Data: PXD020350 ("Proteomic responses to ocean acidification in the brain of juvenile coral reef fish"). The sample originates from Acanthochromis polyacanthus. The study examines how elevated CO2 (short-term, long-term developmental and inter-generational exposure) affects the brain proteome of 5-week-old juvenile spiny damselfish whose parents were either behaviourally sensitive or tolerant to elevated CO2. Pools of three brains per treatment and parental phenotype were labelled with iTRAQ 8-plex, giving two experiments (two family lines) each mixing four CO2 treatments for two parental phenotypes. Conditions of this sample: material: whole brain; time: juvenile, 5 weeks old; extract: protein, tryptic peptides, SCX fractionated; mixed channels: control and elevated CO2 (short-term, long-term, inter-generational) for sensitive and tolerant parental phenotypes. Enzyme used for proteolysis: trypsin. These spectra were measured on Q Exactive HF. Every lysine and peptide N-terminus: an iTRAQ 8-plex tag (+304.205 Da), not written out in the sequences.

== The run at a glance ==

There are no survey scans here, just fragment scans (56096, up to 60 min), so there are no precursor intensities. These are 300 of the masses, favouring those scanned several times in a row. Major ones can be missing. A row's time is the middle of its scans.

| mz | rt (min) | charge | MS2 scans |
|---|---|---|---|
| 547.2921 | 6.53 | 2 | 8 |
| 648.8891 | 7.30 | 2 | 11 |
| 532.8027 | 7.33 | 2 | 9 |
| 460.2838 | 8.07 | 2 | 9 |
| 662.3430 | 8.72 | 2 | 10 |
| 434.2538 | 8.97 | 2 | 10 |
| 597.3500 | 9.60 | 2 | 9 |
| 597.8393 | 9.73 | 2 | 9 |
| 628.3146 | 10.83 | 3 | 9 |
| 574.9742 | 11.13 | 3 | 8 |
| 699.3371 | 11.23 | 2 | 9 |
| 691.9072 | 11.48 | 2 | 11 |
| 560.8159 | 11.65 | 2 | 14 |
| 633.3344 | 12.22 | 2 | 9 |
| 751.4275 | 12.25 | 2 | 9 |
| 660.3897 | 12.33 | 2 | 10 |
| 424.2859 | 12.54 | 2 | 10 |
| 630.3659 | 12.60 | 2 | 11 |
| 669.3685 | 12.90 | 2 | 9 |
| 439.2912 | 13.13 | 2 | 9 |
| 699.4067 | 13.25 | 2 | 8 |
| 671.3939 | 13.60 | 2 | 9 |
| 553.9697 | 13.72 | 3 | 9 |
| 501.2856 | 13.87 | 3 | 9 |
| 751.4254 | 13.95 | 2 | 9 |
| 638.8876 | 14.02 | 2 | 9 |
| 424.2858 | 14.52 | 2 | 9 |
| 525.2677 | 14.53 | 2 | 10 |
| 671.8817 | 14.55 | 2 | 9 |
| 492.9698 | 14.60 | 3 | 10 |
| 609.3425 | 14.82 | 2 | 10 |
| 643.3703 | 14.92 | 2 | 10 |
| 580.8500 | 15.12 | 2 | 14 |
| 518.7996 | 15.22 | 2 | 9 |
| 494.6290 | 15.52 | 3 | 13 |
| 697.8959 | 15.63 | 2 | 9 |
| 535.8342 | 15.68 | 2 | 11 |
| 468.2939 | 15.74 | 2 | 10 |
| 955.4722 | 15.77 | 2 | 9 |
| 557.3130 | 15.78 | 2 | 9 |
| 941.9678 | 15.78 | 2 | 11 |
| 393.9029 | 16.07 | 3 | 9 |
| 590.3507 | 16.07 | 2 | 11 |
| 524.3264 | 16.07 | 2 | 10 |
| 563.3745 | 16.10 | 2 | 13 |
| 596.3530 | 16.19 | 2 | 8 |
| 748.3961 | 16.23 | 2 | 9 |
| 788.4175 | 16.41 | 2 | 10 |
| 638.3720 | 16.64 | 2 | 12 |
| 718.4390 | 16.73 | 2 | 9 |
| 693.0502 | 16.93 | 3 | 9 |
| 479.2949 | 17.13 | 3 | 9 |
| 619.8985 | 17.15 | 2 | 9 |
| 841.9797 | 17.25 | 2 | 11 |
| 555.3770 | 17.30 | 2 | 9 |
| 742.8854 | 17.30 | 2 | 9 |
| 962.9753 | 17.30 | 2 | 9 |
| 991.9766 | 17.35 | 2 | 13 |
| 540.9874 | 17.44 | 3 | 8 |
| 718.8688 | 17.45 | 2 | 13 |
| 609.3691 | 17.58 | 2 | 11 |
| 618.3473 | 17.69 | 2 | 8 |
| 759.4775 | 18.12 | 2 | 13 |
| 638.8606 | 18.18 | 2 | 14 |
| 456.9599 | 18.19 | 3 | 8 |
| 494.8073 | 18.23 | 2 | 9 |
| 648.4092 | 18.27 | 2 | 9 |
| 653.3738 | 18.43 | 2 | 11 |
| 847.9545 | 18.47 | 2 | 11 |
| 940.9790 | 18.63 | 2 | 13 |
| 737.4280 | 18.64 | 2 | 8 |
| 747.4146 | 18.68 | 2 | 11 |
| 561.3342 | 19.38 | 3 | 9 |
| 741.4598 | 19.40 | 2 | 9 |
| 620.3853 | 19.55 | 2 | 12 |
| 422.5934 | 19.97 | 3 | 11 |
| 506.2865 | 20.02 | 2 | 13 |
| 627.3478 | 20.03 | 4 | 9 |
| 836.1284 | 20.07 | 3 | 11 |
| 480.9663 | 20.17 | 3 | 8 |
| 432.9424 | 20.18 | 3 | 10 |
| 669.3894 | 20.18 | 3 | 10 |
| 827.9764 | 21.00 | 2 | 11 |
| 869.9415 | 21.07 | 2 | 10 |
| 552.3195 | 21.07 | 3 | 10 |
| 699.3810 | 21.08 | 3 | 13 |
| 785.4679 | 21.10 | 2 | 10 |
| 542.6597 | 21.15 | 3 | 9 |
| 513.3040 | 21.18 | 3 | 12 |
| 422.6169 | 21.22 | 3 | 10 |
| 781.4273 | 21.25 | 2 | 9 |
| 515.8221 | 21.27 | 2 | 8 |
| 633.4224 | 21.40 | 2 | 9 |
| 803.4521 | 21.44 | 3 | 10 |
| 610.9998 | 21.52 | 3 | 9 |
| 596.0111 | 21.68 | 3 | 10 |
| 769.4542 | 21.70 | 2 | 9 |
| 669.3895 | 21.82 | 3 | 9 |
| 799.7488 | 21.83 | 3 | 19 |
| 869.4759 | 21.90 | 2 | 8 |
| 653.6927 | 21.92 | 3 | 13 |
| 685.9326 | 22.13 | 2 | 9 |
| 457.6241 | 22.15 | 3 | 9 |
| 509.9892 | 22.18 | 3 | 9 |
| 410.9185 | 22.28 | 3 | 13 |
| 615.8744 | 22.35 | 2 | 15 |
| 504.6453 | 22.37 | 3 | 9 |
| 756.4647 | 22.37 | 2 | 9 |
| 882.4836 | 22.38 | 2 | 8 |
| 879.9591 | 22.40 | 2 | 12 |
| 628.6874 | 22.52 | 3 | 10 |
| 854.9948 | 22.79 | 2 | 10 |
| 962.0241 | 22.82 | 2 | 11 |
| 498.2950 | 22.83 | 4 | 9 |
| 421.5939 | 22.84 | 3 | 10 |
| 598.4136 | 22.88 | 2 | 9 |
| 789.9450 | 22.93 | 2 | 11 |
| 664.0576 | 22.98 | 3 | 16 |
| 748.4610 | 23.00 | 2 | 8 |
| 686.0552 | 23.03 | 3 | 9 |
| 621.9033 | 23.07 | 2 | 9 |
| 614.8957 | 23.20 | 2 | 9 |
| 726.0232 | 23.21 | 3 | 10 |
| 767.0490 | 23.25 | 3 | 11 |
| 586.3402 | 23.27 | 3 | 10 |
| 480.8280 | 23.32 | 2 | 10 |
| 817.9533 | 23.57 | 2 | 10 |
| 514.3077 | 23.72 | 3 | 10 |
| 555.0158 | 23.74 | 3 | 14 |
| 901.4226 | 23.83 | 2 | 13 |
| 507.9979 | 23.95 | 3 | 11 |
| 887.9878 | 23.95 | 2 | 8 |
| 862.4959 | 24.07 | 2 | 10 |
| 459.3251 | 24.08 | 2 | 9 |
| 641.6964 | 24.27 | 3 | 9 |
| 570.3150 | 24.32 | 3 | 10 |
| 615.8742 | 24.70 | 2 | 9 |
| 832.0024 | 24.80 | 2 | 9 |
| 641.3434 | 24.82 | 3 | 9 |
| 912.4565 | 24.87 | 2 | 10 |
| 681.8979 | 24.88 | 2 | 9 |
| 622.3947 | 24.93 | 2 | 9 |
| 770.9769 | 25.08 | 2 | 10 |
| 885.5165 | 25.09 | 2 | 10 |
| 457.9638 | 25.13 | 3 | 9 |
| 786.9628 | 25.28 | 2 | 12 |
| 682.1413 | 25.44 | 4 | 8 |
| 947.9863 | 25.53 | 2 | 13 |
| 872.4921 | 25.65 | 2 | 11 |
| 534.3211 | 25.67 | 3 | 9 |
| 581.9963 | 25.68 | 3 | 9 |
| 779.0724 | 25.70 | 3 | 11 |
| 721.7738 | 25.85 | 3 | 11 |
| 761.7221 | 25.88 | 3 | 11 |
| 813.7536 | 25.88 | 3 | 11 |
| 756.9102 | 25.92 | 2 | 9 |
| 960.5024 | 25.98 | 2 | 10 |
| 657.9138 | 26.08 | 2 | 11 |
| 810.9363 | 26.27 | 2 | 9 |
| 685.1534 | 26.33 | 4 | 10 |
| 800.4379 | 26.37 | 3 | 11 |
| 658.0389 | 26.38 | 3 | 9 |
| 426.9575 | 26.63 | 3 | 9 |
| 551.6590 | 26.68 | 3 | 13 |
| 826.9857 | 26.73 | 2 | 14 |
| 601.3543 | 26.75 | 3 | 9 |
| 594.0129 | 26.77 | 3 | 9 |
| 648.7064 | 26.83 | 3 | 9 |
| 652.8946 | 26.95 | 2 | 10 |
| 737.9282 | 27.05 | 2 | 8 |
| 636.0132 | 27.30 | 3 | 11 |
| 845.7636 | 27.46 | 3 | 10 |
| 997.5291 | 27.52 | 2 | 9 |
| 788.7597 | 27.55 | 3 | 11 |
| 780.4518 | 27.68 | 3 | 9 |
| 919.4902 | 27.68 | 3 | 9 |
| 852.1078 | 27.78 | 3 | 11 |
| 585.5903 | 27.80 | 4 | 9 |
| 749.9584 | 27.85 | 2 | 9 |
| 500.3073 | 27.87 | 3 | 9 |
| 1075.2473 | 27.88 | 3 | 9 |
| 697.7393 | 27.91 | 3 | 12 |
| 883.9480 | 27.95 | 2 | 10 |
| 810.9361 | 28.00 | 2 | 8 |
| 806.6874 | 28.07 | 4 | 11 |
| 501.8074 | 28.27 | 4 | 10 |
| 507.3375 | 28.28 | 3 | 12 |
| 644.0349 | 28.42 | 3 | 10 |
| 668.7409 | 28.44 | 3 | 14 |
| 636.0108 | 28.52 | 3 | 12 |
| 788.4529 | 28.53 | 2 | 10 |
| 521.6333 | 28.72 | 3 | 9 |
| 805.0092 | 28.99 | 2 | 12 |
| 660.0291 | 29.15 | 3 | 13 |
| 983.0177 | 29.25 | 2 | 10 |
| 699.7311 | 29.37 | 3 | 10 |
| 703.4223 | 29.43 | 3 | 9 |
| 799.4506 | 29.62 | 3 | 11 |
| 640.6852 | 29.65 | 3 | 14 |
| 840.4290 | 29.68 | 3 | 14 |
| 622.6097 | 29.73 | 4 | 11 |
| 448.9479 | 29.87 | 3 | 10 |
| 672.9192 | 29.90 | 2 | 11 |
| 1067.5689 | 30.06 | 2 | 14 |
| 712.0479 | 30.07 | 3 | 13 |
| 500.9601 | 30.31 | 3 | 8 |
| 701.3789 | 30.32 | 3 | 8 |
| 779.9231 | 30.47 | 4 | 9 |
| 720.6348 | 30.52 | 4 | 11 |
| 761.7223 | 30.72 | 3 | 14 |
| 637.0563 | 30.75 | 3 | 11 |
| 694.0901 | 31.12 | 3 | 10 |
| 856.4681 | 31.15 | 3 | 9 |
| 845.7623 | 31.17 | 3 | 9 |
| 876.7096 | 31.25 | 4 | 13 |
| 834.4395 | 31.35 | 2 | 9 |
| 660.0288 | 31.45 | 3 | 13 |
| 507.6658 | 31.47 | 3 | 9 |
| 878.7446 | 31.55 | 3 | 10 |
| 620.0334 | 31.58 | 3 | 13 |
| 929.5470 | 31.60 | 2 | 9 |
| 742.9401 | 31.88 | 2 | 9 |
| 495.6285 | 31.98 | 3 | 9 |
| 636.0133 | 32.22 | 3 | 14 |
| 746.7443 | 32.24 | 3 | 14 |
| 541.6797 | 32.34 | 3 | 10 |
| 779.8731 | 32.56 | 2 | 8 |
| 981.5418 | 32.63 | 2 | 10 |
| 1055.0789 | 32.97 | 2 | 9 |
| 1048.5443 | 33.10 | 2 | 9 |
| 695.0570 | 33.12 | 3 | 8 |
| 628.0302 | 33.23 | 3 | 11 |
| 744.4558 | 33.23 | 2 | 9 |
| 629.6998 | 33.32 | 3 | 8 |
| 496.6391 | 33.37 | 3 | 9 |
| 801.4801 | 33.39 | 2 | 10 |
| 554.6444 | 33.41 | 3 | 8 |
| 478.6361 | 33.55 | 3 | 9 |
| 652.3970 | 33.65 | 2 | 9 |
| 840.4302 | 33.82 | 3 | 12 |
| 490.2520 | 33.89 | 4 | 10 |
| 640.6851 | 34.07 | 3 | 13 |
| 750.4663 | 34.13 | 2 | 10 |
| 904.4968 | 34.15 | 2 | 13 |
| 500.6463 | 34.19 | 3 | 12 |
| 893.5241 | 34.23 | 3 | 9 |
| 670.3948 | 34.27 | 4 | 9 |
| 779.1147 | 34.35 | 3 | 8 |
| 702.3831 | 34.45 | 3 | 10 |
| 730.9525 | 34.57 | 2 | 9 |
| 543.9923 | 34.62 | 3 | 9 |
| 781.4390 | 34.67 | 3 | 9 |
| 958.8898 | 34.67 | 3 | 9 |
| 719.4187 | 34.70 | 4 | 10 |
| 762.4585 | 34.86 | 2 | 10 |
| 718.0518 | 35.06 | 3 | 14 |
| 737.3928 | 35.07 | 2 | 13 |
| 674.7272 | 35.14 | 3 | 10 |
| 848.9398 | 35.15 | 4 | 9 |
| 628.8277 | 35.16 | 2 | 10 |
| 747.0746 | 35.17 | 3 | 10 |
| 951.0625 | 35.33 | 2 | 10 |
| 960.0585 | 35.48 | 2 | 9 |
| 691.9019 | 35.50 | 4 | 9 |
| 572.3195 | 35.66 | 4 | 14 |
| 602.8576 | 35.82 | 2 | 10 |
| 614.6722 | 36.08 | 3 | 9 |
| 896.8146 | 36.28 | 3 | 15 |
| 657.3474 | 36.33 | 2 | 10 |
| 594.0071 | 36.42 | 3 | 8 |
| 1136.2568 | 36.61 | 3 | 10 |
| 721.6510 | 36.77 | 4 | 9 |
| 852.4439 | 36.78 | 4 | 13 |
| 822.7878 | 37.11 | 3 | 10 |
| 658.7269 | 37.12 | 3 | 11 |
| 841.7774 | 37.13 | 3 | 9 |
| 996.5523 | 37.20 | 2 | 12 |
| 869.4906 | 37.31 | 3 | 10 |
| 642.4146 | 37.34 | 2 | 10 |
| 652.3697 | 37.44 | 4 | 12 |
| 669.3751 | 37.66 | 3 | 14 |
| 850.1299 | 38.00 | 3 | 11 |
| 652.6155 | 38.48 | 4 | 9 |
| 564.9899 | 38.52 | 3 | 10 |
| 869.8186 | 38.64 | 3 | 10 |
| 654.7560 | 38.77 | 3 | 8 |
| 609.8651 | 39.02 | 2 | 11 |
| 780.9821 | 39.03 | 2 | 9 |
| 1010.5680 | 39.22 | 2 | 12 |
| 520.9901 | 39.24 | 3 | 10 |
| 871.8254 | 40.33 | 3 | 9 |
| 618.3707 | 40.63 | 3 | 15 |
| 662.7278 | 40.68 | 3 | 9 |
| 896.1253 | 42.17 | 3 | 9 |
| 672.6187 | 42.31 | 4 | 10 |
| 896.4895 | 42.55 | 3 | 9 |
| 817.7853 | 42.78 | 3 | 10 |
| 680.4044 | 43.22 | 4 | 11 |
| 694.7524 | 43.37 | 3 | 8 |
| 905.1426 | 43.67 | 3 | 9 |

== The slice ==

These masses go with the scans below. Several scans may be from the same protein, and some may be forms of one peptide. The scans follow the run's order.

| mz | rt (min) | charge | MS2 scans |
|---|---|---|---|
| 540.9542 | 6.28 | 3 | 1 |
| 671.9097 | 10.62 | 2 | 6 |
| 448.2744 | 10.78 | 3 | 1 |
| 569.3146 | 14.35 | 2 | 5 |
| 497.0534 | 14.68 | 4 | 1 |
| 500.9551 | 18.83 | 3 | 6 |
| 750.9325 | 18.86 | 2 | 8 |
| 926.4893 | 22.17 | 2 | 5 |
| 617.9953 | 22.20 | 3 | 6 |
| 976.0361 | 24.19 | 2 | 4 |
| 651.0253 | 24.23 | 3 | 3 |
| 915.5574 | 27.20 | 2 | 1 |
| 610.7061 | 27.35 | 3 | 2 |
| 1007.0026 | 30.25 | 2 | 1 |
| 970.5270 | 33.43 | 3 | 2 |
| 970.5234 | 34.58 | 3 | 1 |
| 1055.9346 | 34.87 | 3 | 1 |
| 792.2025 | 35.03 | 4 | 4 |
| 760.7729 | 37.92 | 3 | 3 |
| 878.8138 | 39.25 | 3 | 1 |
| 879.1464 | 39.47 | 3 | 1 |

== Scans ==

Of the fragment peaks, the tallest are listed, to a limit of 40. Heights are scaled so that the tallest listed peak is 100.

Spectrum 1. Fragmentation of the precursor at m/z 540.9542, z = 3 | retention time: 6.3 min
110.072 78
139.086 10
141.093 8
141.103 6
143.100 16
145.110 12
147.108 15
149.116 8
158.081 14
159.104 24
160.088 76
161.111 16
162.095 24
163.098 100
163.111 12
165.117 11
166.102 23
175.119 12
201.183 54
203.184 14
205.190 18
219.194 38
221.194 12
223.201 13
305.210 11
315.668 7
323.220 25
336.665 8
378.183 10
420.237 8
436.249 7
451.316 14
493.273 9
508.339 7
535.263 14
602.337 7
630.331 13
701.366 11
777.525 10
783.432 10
Annotation: 110.072: Imm-H, 305.210: cleaved tag, 315.668: b(3)++, 436.249: b(1), 451.316: y(1), 493.273: b(2), 508.339: y(2), 602.337: a(3), 630.331: b(3), 701.366: b(4), 783.432: y(5)
Top hit: MGHAHSGMGK (prob. 99%)
Source protein: Synapsin-1 (A0A3Q1FM25)

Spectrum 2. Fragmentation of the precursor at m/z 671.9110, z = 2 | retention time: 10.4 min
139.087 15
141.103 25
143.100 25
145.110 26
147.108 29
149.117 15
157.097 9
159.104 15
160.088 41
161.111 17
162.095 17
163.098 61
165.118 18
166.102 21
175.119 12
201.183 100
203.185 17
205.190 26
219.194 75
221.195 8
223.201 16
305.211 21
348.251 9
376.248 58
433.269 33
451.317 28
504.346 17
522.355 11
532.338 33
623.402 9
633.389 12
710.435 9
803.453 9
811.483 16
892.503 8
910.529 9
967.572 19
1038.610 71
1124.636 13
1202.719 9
Annotation: 305.211: cleaved tag, 348.251: a(1), 376.248: b(1), 433.269: b(2), 451.317: y(1), 504.346: a(3), 522.355: y(2), 532.338: b(3), 623.402: y(3), 633.389: b(4), 710.435: y(4), 803.453: b(6)-H2O, 811.483: y(5), 892.503: b(7), 967.572: y(7)
Top hit: AGVTSTAK (prob. 99%)
Source protein: Synapsin-1 (A0A3Q1FM25)

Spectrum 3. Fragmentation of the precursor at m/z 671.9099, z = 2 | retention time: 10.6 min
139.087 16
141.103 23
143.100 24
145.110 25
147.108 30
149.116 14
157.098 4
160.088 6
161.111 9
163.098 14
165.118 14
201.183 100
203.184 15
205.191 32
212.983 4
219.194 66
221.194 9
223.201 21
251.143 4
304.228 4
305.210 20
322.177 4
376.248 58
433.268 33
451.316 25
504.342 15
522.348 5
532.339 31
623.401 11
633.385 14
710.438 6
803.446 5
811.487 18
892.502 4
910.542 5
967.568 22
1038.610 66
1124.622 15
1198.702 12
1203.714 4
The same precursor as scan 2 and at about the same time. Shared peaks include that scan's b(4), b(7), y(1), y(2), y(3), y(4), y(5) and y(7).
Annotation: 305.210: cleaved tag, 376.248: b(1), 433.268: b(2), 451.316: y(1), 504.342: a(3), 522.348: y(2), 532.339: b(3), 623.401: y(3), 633.385: b(4), 710.438: y(4), 803.446: b(6)-H2O, 811.487: y(5), 892.502: b(7), 910.542: y(6), 967.568: y(7)
Top hit: AGVTSTAK (prob. 99%)
Source protein: Synapsin-1 (A0A3Q1FM25)

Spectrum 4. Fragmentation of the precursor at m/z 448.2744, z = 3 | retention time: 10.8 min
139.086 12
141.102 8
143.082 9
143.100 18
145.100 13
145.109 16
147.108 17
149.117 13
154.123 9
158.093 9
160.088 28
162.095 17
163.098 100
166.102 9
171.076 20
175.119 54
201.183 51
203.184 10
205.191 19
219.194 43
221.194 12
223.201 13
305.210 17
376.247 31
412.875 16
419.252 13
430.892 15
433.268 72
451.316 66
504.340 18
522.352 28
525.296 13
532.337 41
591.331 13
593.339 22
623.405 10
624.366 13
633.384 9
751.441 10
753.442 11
The same neutral mass as scan 3, at another charge and at about the same time. Recurring here: scan 3's b(1), b(2), b(3), b(4), y(1), y(2) and y(3).
Annotation: 305.210: cleaved tag, 376.247: b(1), 433.268: b(2), 451.316: y(1), 504.340: a(3), 522.352: y(2), 532.337: b(3), 623.405: y(3), 633.384: b(4)
Top hit: AGVTSTAK (prob. 99%)
Source protein: Synapsin-1 (A0A3Q1FM25)

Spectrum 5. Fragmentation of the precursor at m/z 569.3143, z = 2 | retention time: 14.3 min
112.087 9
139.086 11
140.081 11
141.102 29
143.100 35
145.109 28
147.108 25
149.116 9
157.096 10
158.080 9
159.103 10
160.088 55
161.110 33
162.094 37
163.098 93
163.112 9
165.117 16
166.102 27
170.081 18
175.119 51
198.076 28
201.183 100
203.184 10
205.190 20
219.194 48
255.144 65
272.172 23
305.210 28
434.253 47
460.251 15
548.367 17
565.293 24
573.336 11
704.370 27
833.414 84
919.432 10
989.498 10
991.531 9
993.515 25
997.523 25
Annotation: 112.087: Imm-R-NH3, 175.119: y(1), 255.144: y(2)-NH3, 272.172: y(2), 305.210: cleaved tag, 434.253: b(1), 460.251: y(4), 565.293: b(2), 573.336: y(5), 704.370: y(6)
Top hit: EMITSPR (prob. 99%)
Source protein: Synapsin-1 (A0A3Q1FM25)

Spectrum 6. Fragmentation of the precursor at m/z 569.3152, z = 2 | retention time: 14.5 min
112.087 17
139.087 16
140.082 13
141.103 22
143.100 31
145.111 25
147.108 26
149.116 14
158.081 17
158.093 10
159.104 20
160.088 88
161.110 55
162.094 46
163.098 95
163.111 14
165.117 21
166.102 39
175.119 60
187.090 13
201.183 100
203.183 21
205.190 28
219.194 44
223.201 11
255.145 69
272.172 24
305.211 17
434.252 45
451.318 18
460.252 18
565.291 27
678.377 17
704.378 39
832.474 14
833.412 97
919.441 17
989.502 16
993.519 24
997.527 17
Same precursor as scan 5 and at about the same time. Recurring here: that scan's b(1), b(2), y(1), y(2), y(4) and y(6).
Annotation: 112.087: Imm-R-NH3, 158.093: y(1)-NH3, 175.119: y(1), 255.145: y(2)-NH3, 272.172: y(2), 305.211: cleaved tag, 434.252: b(1), 460.252: y(4), 565.291: b(2), 678.377: b(3), 704.378: y(6)
Top hit: EMITSPR (prob. 99%)
Source protein: Synapsin-1 (A0A3Q1FM25)

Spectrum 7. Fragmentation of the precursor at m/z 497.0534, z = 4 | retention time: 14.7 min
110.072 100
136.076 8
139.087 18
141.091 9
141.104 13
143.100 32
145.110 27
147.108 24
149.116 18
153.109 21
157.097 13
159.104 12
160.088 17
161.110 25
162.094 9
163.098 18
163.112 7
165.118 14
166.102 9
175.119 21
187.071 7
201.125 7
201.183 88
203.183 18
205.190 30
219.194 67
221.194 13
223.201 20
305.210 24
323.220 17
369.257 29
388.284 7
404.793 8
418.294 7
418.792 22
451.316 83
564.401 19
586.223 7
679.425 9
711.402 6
Annotation: 110.072: Imm-H, 305.210: cleaved tag, 369.257: b(1)++, 418.792: b(2)++, 451.316: y(1), 564.401: y(2), 679.425: y(3), 711.402: b(7)++
Top hit: KVHGEFDIK (prob. 99%)
Source protein: Synapsin-1 (A0A3Q1FM25)

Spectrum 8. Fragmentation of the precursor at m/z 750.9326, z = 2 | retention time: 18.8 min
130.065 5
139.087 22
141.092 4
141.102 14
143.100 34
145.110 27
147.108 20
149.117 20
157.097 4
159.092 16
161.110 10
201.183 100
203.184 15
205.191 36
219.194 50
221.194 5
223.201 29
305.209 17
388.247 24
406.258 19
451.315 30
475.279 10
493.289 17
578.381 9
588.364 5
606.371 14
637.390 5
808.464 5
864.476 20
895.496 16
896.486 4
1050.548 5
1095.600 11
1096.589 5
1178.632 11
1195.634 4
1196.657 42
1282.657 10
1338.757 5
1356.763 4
Annotation: 159.092: Imm-W, 305.209: cleaved tag, 406.258: b(1), 451.315: y(1), 475.279: b(2)-H2O, 493.289: b(2), 578.381: a(3), 588.364: b(3)-H2O, 606.371: b(3), 637.390: y(2), 808.464: y(4), 864.476: b(6), 895.496: y(5), 1050.548: b(7), 1095.600: y(7)
Top hit: TSISGNWK (prob. 99%)
Source protein: Synapsin-1 (A0A3Q1FM25)

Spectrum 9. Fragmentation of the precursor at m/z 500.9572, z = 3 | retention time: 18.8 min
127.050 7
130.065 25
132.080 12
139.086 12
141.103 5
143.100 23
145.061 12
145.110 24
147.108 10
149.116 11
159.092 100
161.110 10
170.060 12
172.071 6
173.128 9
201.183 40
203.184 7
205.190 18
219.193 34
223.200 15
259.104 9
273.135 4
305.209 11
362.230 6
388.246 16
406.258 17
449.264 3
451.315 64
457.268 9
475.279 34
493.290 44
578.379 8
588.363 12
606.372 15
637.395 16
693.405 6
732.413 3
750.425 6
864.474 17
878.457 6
The same neutral mass as scan 8, at another charge and at about the same time. Recurring here: that scan's b(1), b(2), b(3), b(6), y(1) and y(2).
Annotation: 127.050: internal SG-H2O, 145.061: internal SG, 159.092: Imm-W, 172.071: internal GN, 259.104: internal SGN, 305.209: cleaved tag, 406.258: b(1), 451.315: y(1), 475.279: b(2)-H2O, 493.290: b(2), 578.379: a(3), 588.363: b(3)-H2O, 606.372: b(3), 637.395: y(2), 693.405: b(4), 732.413: b(5)-H2O, 750.425: b(5), 864.474: b(6), 878.457: y(5)-NH3
Top hit: TSISGNWK (prob. 99%)
Source protein: Synapsin-1 (A0A3Q1FM25)

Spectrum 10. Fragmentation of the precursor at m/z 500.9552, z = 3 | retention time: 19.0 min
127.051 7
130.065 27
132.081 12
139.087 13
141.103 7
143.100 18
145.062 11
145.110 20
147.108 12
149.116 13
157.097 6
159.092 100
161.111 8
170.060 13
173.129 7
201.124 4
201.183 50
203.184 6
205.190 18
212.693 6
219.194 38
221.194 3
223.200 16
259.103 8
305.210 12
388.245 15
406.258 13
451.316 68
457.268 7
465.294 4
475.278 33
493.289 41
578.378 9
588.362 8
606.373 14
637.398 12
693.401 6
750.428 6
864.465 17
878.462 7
The same precursor as scan 9 and at about the same time. Shared peaks include that scan's b(1), b(2), b(3), b(4), b(5), b(6), y(1) and y(2).
Annotation: 127.051: internal SG-H2O, 145.062: internal SG, 159.092: Imm-W, 173.129: internal SI-CO, 201.124: internal SI, 259.103: internal SGN, 305.210: cleaved tag, 406.258: b(1), 451.316: y(1), 465.294: a(2), 475.278: b(2)-H2O, 493.289: b(2), 578.378: a(3), 588.362: b(3)-H2O, 606.373: b(3), 637.398: y(2), 693.401: b(4), 750.428: b(5), 864.465: b(6), 878.462: y(5)-NH3
Top hit: TSISGNWK (prob. 90%)
Source protein: Synapsin-1 (A0A3Q1FM25)

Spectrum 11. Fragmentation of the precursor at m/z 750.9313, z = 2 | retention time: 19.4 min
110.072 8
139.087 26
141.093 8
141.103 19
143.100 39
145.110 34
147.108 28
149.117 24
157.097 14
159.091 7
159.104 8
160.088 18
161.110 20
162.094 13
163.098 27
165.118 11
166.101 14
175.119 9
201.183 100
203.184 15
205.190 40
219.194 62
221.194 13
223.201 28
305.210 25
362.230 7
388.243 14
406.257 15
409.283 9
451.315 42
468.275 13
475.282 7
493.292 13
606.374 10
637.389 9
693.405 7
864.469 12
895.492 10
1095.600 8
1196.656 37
Same neutral mass as scan 9, in a different charge state. Recurring here: that scan's b(1), b(2), b(3), b(4), b(6), y(1) and y(2).
Annotation: 159.091: Imm-W, 305.210: cleaved tag, 406.257: b(1), 451.315: y(1), 475.282: b(2)-H2O, 493.292: b(2), 606.374: b(3), 637.389: y(2), 693.405: b(4), 864.469: b(6), 895.492: y(5), 1095.600: y(7)
Top hit: TSISGNWK (prob. 99%)
Source protein: Synapsin-1 (A0A3Q1FM25)

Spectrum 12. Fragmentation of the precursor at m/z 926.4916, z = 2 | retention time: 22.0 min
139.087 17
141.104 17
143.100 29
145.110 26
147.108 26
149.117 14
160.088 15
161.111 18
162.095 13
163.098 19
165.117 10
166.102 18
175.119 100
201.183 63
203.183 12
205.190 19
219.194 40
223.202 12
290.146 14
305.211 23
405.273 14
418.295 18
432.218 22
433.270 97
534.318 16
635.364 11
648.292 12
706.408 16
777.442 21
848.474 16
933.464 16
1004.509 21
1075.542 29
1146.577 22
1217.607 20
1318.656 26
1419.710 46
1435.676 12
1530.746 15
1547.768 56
Annotation: 175.119: y(1), 290.146: y(2), 305.211: cleaved tag, 405.273: a(1), 432.218: y(4), 433.270: b(1), 534.318: b(2), 635.364: b(3), 648.292: y(6), 706.408: b(4), 777.442: b(5), 848.474: b(6), 933.464: y(9), 1004.509: y(10), 1075.542: y(11), 1146.577: y(12), 1217.607: y(13), 1318.656: y(14), 1419.710: y(15)
Top hit: QTTAAAAATLSEAADR (prob. 99%)
Source protein: Synapsin-1 (A0A3Q1FM25)

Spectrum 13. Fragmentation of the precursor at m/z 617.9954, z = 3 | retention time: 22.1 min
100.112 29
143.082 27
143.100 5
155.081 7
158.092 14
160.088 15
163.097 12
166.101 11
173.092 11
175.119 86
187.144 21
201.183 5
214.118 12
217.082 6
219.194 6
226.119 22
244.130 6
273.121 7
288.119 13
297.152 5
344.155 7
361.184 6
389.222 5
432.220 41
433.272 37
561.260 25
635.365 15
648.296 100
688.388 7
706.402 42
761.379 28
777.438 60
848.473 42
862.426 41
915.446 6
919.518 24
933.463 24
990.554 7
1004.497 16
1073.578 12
Same neutral mass as scan 12, in a different charge state and at about the same time. The peaks in common include scan 12's b(4), b(5), b(6), y(1), y(4), y(6), y(9) and y(10).
Annotation: 143.082: internal AA, 155.081: internal TA-H2O, 158.092: y(1)-NH3, 173.092: internal TA, 175.119: y(1), 214.118: internal AAA, 217.082: internal SE, 226.119: internal TAA-H2O, 244.130: internal TAA, 273.121: y(2)-NH3, 288.119: internal SEA, 344.155: y(3)-NH3, 361.184: y(3), 432.220: y(4), 433.272: b(1), 561.260: y(5), 635.365: b(3), 648.296: y(6), 688.388: b(4)-H2O, 706.402: b(4), 761.379: y(7), 777.438: b(5), 848.473: b(6), 862.426: y(8), 915.446: y(9)-H2O, 919.518: b(7), 933.463: y(9), 990.554: b(8), 1004.497: y(10), 1073.578: b(9)-H2O
Top hit: QTTAAAAATLSEAADR (prob. 99%)
Source protein: Synapsin-1 (A0A3Q1FM25)

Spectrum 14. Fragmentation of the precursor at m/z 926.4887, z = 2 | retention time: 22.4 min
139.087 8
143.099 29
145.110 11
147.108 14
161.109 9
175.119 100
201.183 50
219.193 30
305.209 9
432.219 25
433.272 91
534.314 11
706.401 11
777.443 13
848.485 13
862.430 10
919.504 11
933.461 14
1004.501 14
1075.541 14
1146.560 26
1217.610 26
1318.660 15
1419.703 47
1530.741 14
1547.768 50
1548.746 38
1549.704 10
Same neutral mass as scan 13, at another charge and at about the same time. The peaks in common include that scan's b(5), b(6), b(7), y(1), y(4), y(8), y(9) and y(10).
Annotation: 175.119: y(1), 432.219: y(4), 433.272: b(1), 534.314: b(2), 706.401: b(4), 777.443: b(5), 848.485: b(6), 862.430: y(8), 919.504: b(7), 933.461: y(9), 1004.501: y(10), 1075.541: y(11), 1146.560: y(12), 1217.610: y(13), 1318.660: y(14), 1419.703: y(15)
Top hit: QTTAAAAATLSEAADR (prob. 99%)
Source protein: Synapsin-1 (A0A3Q1FM25)

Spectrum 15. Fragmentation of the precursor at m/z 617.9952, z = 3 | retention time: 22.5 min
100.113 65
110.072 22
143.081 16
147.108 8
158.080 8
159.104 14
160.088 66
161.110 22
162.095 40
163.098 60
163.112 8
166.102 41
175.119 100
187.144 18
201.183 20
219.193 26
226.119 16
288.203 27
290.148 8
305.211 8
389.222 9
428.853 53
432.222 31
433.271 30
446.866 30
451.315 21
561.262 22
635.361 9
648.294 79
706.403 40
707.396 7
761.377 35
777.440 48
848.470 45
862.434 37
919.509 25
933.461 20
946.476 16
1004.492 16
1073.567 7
The same precursor as scan 13 and at about the same time. Recurring here: scan 13's y(1), y(4), y(5), y(6), y(7), y(8), y(9) and y(10).
Annotation: 143.081: internal AA, 175.119: y(1), 290.148: y(2), 305.211: cleaved tag, 432.222: y(4), 433.271: b(1), 561.262: y(5), 635.361: b(3), 648.294: y(6), 706.403: b(4), 761.377: y(7), 777.440: b(5), 848.470: b(6), 862.434: y(8), 919.509: b(7), 933.461: y(9), 1004.492: y(10)
Top hit: QTTAAAAATLSEAADR (prob. 99%)
Source protein: Synapsin-1 (A0A3Q1FM25)

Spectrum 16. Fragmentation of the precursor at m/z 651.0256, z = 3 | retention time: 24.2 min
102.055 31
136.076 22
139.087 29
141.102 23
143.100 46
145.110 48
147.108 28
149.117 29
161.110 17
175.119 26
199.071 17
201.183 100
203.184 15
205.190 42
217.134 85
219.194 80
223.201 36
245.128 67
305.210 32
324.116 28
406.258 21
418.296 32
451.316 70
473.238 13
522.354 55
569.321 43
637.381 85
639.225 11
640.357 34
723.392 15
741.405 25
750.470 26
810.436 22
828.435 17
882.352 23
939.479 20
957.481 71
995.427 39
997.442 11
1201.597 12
Annotation: 102.055: Imm-E, 136.076: Imm-Y, 305.210: cleaved tag, 406.258: b(1), 451.316: y(1), 473.238: internal PFID, 522.354: y(2), 569.321: b(2), 637.381: y(3), 640.357: b(3), 723.392: b(4)-H2O, 741.405: b(4), 750.470: y(4), 828.435: b(5), 957.481: b(6), 1201.597: b(8)
Top hit: TYATSEPFIDAK (prob. 99%)
Source protein: Synapsin-1 (A0A3Q1FM25)

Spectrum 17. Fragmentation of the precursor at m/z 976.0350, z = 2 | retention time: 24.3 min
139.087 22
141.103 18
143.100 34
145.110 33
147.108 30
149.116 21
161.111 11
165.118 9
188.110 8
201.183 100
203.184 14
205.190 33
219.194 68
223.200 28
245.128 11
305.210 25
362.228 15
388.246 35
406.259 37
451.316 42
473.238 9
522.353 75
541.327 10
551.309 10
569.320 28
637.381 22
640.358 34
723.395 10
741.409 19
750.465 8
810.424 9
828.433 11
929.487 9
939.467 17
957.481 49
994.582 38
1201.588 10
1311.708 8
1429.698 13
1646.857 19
The same neutral mass as scan 16, at another charge and at about the same time. The peaks in common include that scan's b(4), b(5), b(6), b(8), y(1), y(2), y(3) and y(4).
Annotation: 245.128: internal PF, 305.210: cleaved tag, 406.259: b(1), 451.316: y(1), 473.238: internal PFID, 522.353: y(2), 541.327: a(2), 551.309: b(2)-H2O, 569.320: b(2), 637.381: y(3), 640.358: b(3), 723.395: b(4)-H2O, 741.409: b(4), 750.465: y(4), 810.424: b(5)-H2O, 828.433: b(5), 929.487: a(6), 939.467: b(6)-H2O, 957.481: b(6), 994.582: y(6), 1201.588: b(8), 1311.708: y(9), 1429.698: b(10)
Top hit: TYATSEPFIDAK (prob. 99%)
Source protein: Synapsin-1 (A0A3Q1FM25)

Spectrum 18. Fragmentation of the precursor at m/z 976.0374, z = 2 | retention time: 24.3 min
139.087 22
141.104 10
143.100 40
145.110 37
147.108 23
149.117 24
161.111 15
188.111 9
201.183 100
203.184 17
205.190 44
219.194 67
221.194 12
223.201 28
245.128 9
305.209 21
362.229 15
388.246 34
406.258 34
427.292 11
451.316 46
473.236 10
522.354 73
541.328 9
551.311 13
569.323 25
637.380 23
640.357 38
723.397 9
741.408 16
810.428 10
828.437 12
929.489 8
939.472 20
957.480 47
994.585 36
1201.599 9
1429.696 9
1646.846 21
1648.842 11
The same precursor as scan 17 and at about the same time. Shared peaks include scan 17's b(4), b(5), b(6), b(8), y(1), y(2), y(3) and y(6).
Annotation: 245.128: internal PF, 305.209: cleaved tag, 406.258: b(1), 451.316: y(1), 473.236: internal PFID, 522.354: y(2), 541.328: a(2), 551.311: b(2)-H2O, 569.323: b(2), 637.380: y(3), 640.357: b(3), 723.397: b(4)-H2O, 741.408: b(4), 810.428: b(5)-H2O, 828.437: b(5), 929.489: a(6), 939.472: b(6)-H2O, 957.480: b(6), 994.585: y(6), 1201.599: b(8)
Top hit: TYATSEPFIDAK (prob. 99%)
Source protein: Synapsin-1 (A0A3Q1FM25)

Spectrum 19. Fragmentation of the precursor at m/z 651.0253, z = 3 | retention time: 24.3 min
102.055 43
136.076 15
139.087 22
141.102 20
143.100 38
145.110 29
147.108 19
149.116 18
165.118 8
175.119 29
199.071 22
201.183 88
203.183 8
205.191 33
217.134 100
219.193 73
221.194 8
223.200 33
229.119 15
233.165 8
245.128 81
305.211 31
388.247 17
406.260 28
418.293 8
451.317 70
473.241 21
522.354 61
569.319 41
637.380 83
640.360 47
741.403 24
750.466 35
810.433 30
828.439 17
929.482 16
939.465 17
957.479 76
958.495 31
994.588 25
The same precursor as scan 16 and at about the same time. The peaks in common include scan 16's b(3), b(4), b(5), b(6), y(1), y(2), y(3) and y(4).
Annotation: 102.055: Imm-E, 136.076: Imm-Y, 217.134: internal PF-CO, 229.119: internal ID, 245.128: internal PF, 305.211: cleaved tag, 406.260: b(1), 451.317: y(1), 473.241: internal PFID, 522.354: y(2), 569.319: b(2), 637.380: y(3), 640.360: b(3), 741.403: b(4), 750.466: y(4), 810.433: b(5)-H2O, 828.439: b(5), 929.482: a(6), 939.465: b(6)-H2O, 957.479: b(6), 994.588: y(6)
Top hit: TYATSEPFIDAK (prob. 99%)
Source protein: Synapsin-1 (A0A3Q1FM25)

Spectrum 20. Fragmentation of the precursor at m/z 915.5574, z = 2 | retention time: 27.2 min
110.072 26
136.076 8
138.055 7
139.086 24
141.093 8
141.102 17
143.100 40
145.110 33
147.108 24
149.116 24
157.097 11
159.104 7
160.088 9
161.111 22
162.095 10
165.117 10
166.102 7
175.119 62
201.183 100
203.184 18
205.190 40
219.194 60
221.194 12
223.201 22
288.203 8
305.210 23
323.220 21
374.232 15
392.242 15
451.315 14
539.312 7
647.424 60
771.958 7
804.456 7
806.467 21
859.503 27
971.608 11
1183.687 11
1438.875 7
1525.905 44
Annotation: 175.119: y(1), 288.203: y(2), 305.210: cleaved tag, 392.242: b(1), 539.312: b(2), 647.424: y(5), 771.958: b(8)++, 859.503: y(7), 971.608: b(3), 1183.687: b(5), 1438.875: y(9)
Top hit: SFKPDFVLIR (prob. 99%)
Source protein: Synapsin-1 (A0A3Q1FM25)

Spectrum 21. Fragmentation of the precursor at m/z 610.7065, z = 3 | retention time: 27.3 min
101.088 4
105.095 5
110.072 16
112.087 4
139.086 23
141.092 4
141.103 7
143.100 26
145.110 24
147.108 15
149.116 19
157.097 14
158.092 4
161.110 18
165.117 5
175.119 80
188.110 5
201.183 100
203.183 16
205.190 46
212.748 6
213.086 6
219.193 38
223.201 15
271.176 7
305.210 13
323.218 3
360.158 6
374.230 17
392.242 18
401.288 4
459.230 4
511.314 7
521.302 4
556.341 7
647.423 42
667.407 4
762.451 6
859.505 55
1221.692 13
Same neutral mass as scan 20, in a different charge state and at about the same time. The peaks in common include that scan's b(1), y(1), y(5) and y(7).
Annotation: 112.087: Imm-R-NH3, 158.092: y(1)-NH3, 175.119: y(1), 271.176: y(2)-NH3, 305.210: cleaved tag, 360.158: internal PDF, 392.242: b(1), 401.288: y(3), 511.314: a(2), 521.302: b(2)-H2O, 647.423: y(5), 762.451: y(6), 859.505: y(7)
Top hit: SFKPDFVLIR (prob. 99%)
Source protein: Synapsin-1 (A0A3Q1FM25)

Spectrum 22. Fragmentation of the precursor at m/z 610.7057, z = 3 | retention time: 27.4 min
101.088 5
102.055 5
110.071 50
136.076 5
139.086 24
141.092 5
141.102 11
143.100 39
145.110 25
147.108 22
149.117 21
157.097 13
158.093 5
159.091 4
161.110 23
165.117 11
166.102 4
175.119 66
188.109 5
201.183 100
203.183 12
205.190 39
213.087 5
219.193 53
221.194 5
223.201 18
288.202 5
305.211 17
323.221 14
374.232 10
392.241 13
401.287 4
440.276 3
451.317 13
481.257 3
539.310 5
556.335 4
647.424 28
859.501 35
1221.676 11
Same precursor as scan 21 and at about the same time. Recurring here: scan 21's b(1), y(1), y(3), y(5) and y(7).
Annotation: 158.093: y(1)-NH3, 175.119: y(1), 288.202: y(2), 305.211: cleaved tag, 392.241: b(1), 401.287: y(3), 539.310: b(2), 647.424: y(5), 859.501: y(7)
Top hit: SFKPDFVLIR (prob. 99%)
Source protein: Synapsin-1 (A0A3Q1FM25)

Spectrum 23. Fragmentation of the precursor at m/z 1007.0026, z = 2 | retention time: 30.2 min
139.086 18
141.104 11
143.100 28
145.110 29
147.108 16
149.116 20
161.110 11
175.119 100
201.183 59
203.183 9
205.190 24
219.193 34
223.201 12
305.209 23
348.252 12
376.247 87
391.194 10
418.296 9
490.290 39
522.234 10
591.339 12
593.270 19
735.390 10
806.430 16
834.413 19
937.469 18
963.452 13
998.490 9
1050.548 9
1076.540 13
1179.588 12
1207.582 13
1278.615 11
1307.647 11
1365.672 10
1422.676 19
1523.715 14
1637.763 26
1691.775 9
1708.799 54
Annotation: 175.119: y(1), 348.252: a(1), 376.247: b(1), 391.194: y(3), 490.290: b(2), 522.234: y(4), 591.339: b(3), 593.270: y(5), 735.390: b(5), 806.430: b(6), 834.413: y(7), 937.469: b(7), 963.452: y(8), 998.490: precursor-NH3++, 1050.548: b(8), 1076.540: y(9), 1179.588: b(9), 1207.582: y(10), 1278.615: y(11), 1307.647: b(10), 1422.676: y(13), 1523.715: y(14), 1637.763: y(15)
Top hit: ANTGSAMLEQIAMTDR (prob. 99%)
Source protein: a variant or close relative of Synapsin-1 (A0A3Q1FM25)

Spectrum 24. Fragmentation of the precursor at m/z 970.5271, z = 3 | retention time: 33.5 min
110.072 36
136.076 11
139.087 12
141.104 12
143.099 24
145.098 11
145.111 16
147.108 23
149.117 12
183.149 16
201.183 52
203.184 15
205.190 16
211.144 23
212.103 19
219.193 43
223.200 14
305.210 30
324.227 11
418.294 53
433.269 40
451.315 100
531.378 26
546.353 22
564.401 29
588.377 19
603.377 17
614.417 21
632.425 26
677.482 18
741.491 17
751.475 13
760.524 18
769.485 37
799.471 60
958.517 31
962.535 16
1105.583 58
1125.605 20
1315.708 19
Annotation: 110.072: Imm-H, 136.076: Imm-Y, 183.149: internal PL-CO, 211.144: internal PL, 212.103: internal PN, 305.210: cleaved tag, 324.227: internal PLI, 433.269: b(1), 451.315: y(1), 546.353: b(2), 588.377: y(2), 603.377: b(3), 799.471: y(4), 958.517: b(6), 962.535: y(5), 1105.583: b(7), 1125.605: y(6), 1315.708: b(9)
Top hit: QLGPEEFPLIEQVYYPNHK (prob. 99%)
Source protein: Synapsin-1 (A0A3Q1FM25)

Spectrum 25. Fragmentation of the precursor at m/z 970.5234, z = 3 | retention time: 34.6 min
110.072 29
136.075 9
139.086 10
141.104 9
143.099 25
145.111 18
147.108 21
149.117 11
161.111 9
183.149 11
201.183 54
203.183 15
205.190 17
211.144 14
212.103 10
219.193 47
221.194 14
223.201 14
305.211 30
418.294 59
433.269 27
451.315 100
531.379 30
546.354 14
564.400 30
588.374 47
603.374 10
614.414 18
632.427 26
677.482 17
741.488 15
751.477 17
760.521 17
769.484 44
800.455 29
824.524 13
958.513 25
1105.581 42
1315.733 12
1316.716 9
Same precursor as scan 24. Recurring here: scan 24's b(1), b(2), b(3), b(6), b(7), y(1) and y(2).
Annotation: 110.072: Imm-H, 136.075: Imm-Y, 305.211: cleaved tag, 433.269: b(1), 451.315: y(1), 546.354: b(2), 588.374: y(2), 603.374: b(3), 958.513: b(6), 1105.581: b(7)
Top hit: QLGPEEFPLIEQVYYPNHK (prob. 90%)
Source protein: Synapsin-1 (A0A3Q1FM25)

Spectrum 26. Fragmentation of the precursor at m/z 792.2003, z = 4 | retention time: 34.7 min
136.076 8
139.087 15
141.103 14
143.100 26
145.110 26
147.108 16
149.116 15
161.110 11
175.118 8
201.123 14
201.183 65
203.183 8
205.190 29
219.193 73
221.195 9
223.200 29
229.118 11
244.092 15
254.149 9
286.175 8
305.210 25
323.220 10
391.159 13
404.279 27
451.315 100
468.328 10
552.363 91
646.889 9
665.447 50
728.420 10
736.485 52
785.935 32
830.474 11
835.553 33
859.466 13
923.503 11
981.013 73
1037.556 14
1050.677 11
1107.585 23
Annotation: 136.076: Imm-Y, 201.123: internal DI-CO, 229.118: internal DI, 244.092: internal QD, 286.175: internal SVV, 305.210: cleaved tag, 391.159: internal DFQ, 404.279: b(1), 451.315: y(1), 468.328: b(3)++, 552.363: y(2), 646.889: b(6)++, 665.447: y(3), 728.420: b(7)++, 736.485: y(4), 785.935: b(8)++, 835.553: y(5), 859.466: b(9)++, 923.503: b(10)++, 981.013: b(11)++, 1037.556: b(12)++, 1050.677: b(4), 1107.585: b(14)-H2O++
Top hit: VKVDNQYDFQDIASVVALTK (prob. 99%)
Source protein: Synapsin-1 (A0A3Q1FM25)

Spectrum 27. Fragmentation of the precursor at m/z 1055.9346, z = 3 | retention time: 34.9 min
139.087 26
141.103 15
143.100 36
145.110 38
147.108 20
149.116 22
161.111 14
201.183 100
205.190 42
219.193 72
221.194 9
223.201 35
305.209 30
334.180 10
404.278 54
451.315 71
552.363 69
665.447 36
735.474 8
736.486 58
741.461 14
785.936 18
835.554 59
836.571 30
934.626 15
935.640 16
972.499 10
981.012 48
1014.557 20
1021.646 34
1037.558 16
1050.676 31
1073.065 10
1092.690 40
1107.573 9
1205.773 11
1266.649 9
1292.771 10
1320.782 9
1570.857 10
The same neutral mass as scan 26, in a different charge state and at about the same time. Shared peaks include scan 26's b(8)++, b(11)++, b(12)++, y(1), y(2), y(3), y(4) and y(5).
Annotation: 305.209: cleaved tag, 404.278: b(1), 451.315: y(1), 552.363: y(2), 665.447: y(3), 736.486: y(4), 785.936: b(8)++, 835.554: y(5), 836.571: b(2), 934.626: y(6), 935.640: b(3), 972.499: b(11)-NH3++, 981.012: b(11)++, 1021.646: y(7), 1037.558: b(12)++, 1050.676: b(4), 1073.065: b(13)++, 1092.690: y(8), 1107.573: b(14)-H2O++, 1205.773: y(9), 1292.771: b(6), 1320.782: y(10), 1570.857: b(8)
Top hit: VKVDNQYDFQDIASVVALTK (prob. 99%)
Source protein: Synapsin-1 (A0A3Q1FM25)

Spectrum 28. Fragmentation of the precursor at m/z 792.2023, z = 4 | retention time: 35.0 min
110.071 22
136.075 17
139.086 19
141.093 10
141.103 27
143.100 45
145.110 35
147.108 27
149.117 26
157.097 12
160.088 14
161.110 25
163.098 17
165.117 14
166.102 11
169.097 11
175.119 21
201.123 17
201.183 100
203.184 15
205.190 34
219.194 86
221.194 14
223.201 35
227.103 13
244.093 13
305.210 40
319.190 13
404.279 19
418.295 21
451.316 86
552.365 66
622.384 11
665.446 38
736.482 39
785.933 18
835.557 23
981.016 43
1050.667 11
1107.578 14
Same neutral mass as scan 27, in a different charge state and at about the same time. The peaks in common include scan 27's b(4), b(8)++, b(11)++, y(1), y(2), y(3), y(4) and y(5).
Annotation: 136.075: Imm-Y, 305.210: cleaved tag, 404.279: b(1), 451.316: y(1), 552.365: y(2), 665.446: y(3), 736.482: y(4), 785.933: b(8)++, 835.557: y(5), 981.016: b(11)++, 1050.667: b(4), 1107.578: b(14)-H2O++
Top hit: VKVDNQYDFQDIASVVALTK (prob. 90%)
Source protein: Synapsin-1 (A0A3Q1FM25)

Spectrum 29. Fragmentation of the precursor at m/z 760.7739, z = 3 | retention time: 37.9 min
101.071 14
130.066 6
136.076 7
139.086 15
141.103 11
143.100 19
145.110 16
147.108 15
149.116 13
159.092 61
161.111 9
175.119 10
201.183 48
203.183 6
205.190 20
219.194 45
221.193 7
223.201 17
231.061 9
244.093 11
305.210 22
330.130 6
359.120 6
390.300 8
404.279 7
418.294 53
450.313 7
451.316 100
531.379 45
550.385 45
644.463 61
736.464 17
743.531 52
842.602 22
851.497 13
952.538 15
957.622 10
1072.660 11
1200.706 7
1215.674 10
Annotation: 101.071: Imm-Q, 159.092: Imm-W, 231.061: internal DD, 244.093: internal DQ, 305.210: cleaved tag, 330.130: internal VDD, 359.120: internal DDQ, 390.300: a(1), 418.294: b(1), 451.316: y(1), 531.379: b(2), 550.385: y(2), 644.463: b(3), 736.464: y(3), 743.531: b(4), 842.602: b(5), 851.497: y(4), 952.538: y(5), 957.622: b(6), 1072.660: b(7), 1200.706: b(8)
Top hit: ILLVVDDQQTDWVK (prob. 99%)
Source protein: Synapsin-1 (A0A3Q1FM25)

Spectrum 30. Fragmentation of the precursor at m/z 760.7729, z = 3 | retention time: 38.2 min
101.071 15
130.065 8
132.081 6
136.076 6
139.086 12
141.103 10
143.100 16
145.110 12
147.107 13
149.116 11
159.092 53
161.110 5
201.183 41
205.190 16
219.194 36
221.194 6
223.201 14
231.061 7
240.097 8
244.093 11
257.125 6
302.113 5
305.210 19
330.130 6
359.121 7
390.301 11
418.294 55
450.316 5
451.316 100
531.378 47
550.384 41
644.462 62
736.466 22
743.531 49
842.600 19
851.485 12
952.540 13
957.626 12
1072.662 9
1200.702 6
Same precursor as scan 29 and at about the same time. The peaks in common include scan 29's b(6), b(7), b(8), y(1), y(2), y(3), y(4) and y(5).
Annotation: 101.071: Imm-Q, 159.092: Imm-W, 231.061: internal DD, 244.093: internal DQ, 257.125: internal QQ, 302.113: internal DW, 305.210: cleaved tag, 330.130: internal VDD, 359.121: internal DDQ, 390.301: a(1), 418.294: b(1), 451.316: y(1), 531.378: b(2), 550.384: y(2), 644.462: b(3), 736.466: y(3), 743.531: b(4), 842.600: b(5), 851.485: y(4), 952.540: y(5), 957.626: b(6), 1072.662: b(7), 1200.702: b(8)
Top hit: ILLVVDDQQTDWVK (prob. 99%)
Source protein: Synapsin-1 (A0A3Q1FM25)

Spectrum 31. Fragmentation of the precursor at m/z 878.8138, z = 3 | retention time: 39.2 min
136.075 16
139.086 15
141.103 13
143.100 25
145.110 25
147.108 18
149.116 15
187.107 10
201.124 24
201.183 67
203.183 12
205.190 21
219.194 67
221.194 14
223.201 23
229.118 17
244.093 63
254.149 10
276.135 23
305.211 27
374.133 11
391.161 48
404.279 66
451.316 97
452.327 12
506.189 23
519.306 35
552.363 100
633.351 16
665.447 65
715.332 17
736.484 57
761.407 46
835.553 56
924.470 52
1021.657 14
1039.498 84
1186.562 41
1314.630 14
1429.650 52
Compared with scan 26, this peptide measures about 531.35 Da lighter. Shared peaks include that scan's b(1), y(1), y(2), y(3), y(4) and y(5).
Annotation: 136.075: Imm-Y, 187.107: internal SV, 201.124: internal DI-CO, 229.118: internal DI, 244.093: internal QD, 276.135: internal FQ, 305.211: cleaved tag, 391.161: internal DFQ, 404.279: b(1), 451.316: y(1), 506.189: internal DFQD, 519.306: b(2), 552.363: y(2), 633.351: b(3), 665.447: y(3), 736.484: y(4), 761.407: b(4), 835.553: y(5), 924.470: b(5), 1021.657: y(7), 1039.498: b(6), 1186.562: b(7), 1314.630: b(8), 1429.650: b(9)
Top hit: VDNQYDFQDIASVVALTK (prob. 99%)
Source protein: Synapsin-1 (A0A3Q1FM25)

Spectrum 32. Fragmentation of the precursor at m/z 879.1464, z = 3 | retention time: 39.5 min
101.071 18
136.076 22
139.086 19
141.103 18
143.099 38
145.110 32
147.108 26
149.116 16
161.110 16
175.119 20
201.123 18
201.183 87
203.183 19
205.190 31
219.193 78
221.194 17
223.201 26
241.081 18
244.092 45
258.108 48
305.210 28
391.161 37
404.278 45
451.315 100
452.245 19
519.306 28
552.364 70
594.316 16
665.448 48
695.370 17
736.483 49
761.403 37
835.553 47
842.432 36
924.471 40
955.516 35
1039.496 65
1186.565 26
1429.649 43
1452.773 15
Annotation: 101.071: Imm-Q, 136.076: Imm-Y, 244.092: internal QD, 305.210: cleaved tag, 391.161: internal DFQ, 404.278: b(1), 451.315: y(1), 519.306: b(2), 552.364: y(2), 665.448: y(3), 736.483: y(4), 761.403: b(4), 835.553: y(5), 924.471: b(5), 1039.496: b(6), 1186.565: b(7), 1429.649: b(9)
Top hit: VDNQYDFQDIASVVALTK via the M+1 peak (prob. 99%)
Source protein: Synapsin-1 (A0A3Q1FM25)

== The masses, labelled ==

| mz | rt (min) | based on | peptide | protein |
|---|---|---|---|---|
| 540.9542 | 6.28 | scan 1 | MGHAHSGMGK | Synapsin-1 (A0A3Q1FM25) |
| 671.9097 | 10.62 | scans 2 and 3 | AGVTSTAK | Synapsin-1 (A0A3Q1FM25) |
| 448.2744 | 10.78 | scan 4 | AGVTSTAK | Synapsin-1 (A0A3Q1FM25) |
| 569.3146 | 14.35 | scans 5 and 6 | EMITSPR | Synapsin-1 (A0A3Q1FM25) |
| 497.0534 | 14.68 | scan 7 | KVHGEFDIK | Synapsin-1 (A0A3Q1FM25) |
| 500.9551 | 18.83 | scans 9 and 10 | TSISGNWK | Synapsin-1 (A0A3Q1FM25) |
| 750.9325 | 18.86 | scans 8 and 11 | TSISGNWK | Synapsin-1 (A0A3Q1FM25) |
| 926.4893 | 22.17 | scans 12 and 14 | QTTAAAAATLSEAADR | Synapsin-1 (A0A3Q1FM25) |
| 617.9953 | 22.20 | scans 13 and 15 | QTTAAAAATLSEAADR | Synapsin-1 (A0A3Q1FM25) |
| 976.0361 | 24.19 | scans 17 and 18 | TYATSEPFIDAK | Synapsin-1 (A0A3Q1FM25) |
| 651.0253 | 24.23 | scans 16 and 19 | TYATSEPFIDAK | Synapsin-1 (A0A3Q1FM25) |
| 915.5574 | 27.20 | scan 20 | SFKPDFVLIR | Synapsin-1 (A0A3Q1FM25) |
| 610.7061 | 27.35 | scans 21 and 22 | SFKPDFVLIR | Synapsin-1 (A0A3Q1FM25) |
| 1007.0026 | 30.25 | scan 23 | ANTGSAMLEQIAMTDR | a variant or close relative of Synapsin-1 (A0A3Q1FM25) |
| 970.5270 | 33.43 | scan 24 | QLGPEEFPLIEQVYYPNHK | Synapsin-1 (A0A3Q1FM25) |
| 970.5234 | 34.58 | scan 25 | QLGPEEFPLIEQVYYPNHK | Synapsin-1 (A0A3Q1FM25) |
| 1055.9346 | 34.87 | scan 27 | VKVDNQYDFQDIASVVALTK | Synapsin-1 (A0A3Q1FM25) |
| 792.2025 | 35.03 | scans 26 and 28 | VKVDNQYDFQDIASVVALTK | Synapsin-1 (A0A3Q1FM25) |
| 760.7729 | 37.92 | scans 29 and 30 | ILLVVDDQQTDWVK | Synapsin-1 (A0A3Q1FM25) |
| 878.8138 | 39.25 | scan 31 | VDNQYDFQDIASVVALTK | Synapsin-1 (A0A3Q1FM25) |
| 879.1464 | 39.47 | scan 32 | VDNQYDFQDIASVVALTK via the M+1 peak | Synapsin-1 (A0A3Q1FM25) |

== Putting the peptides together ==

- Scans 1, 2, 3, 4, 5, 6, 7, 8, 9, 10, 11, 12, 13, 14, 15, 16, 17, 18, 19, 20, 21, 22, 23, 24, 25, 26, 27, 28, 29, 30, 31 and 32: 13 peptides of Synapsin-1 (A0A3Q1FM25) or of its close relatives.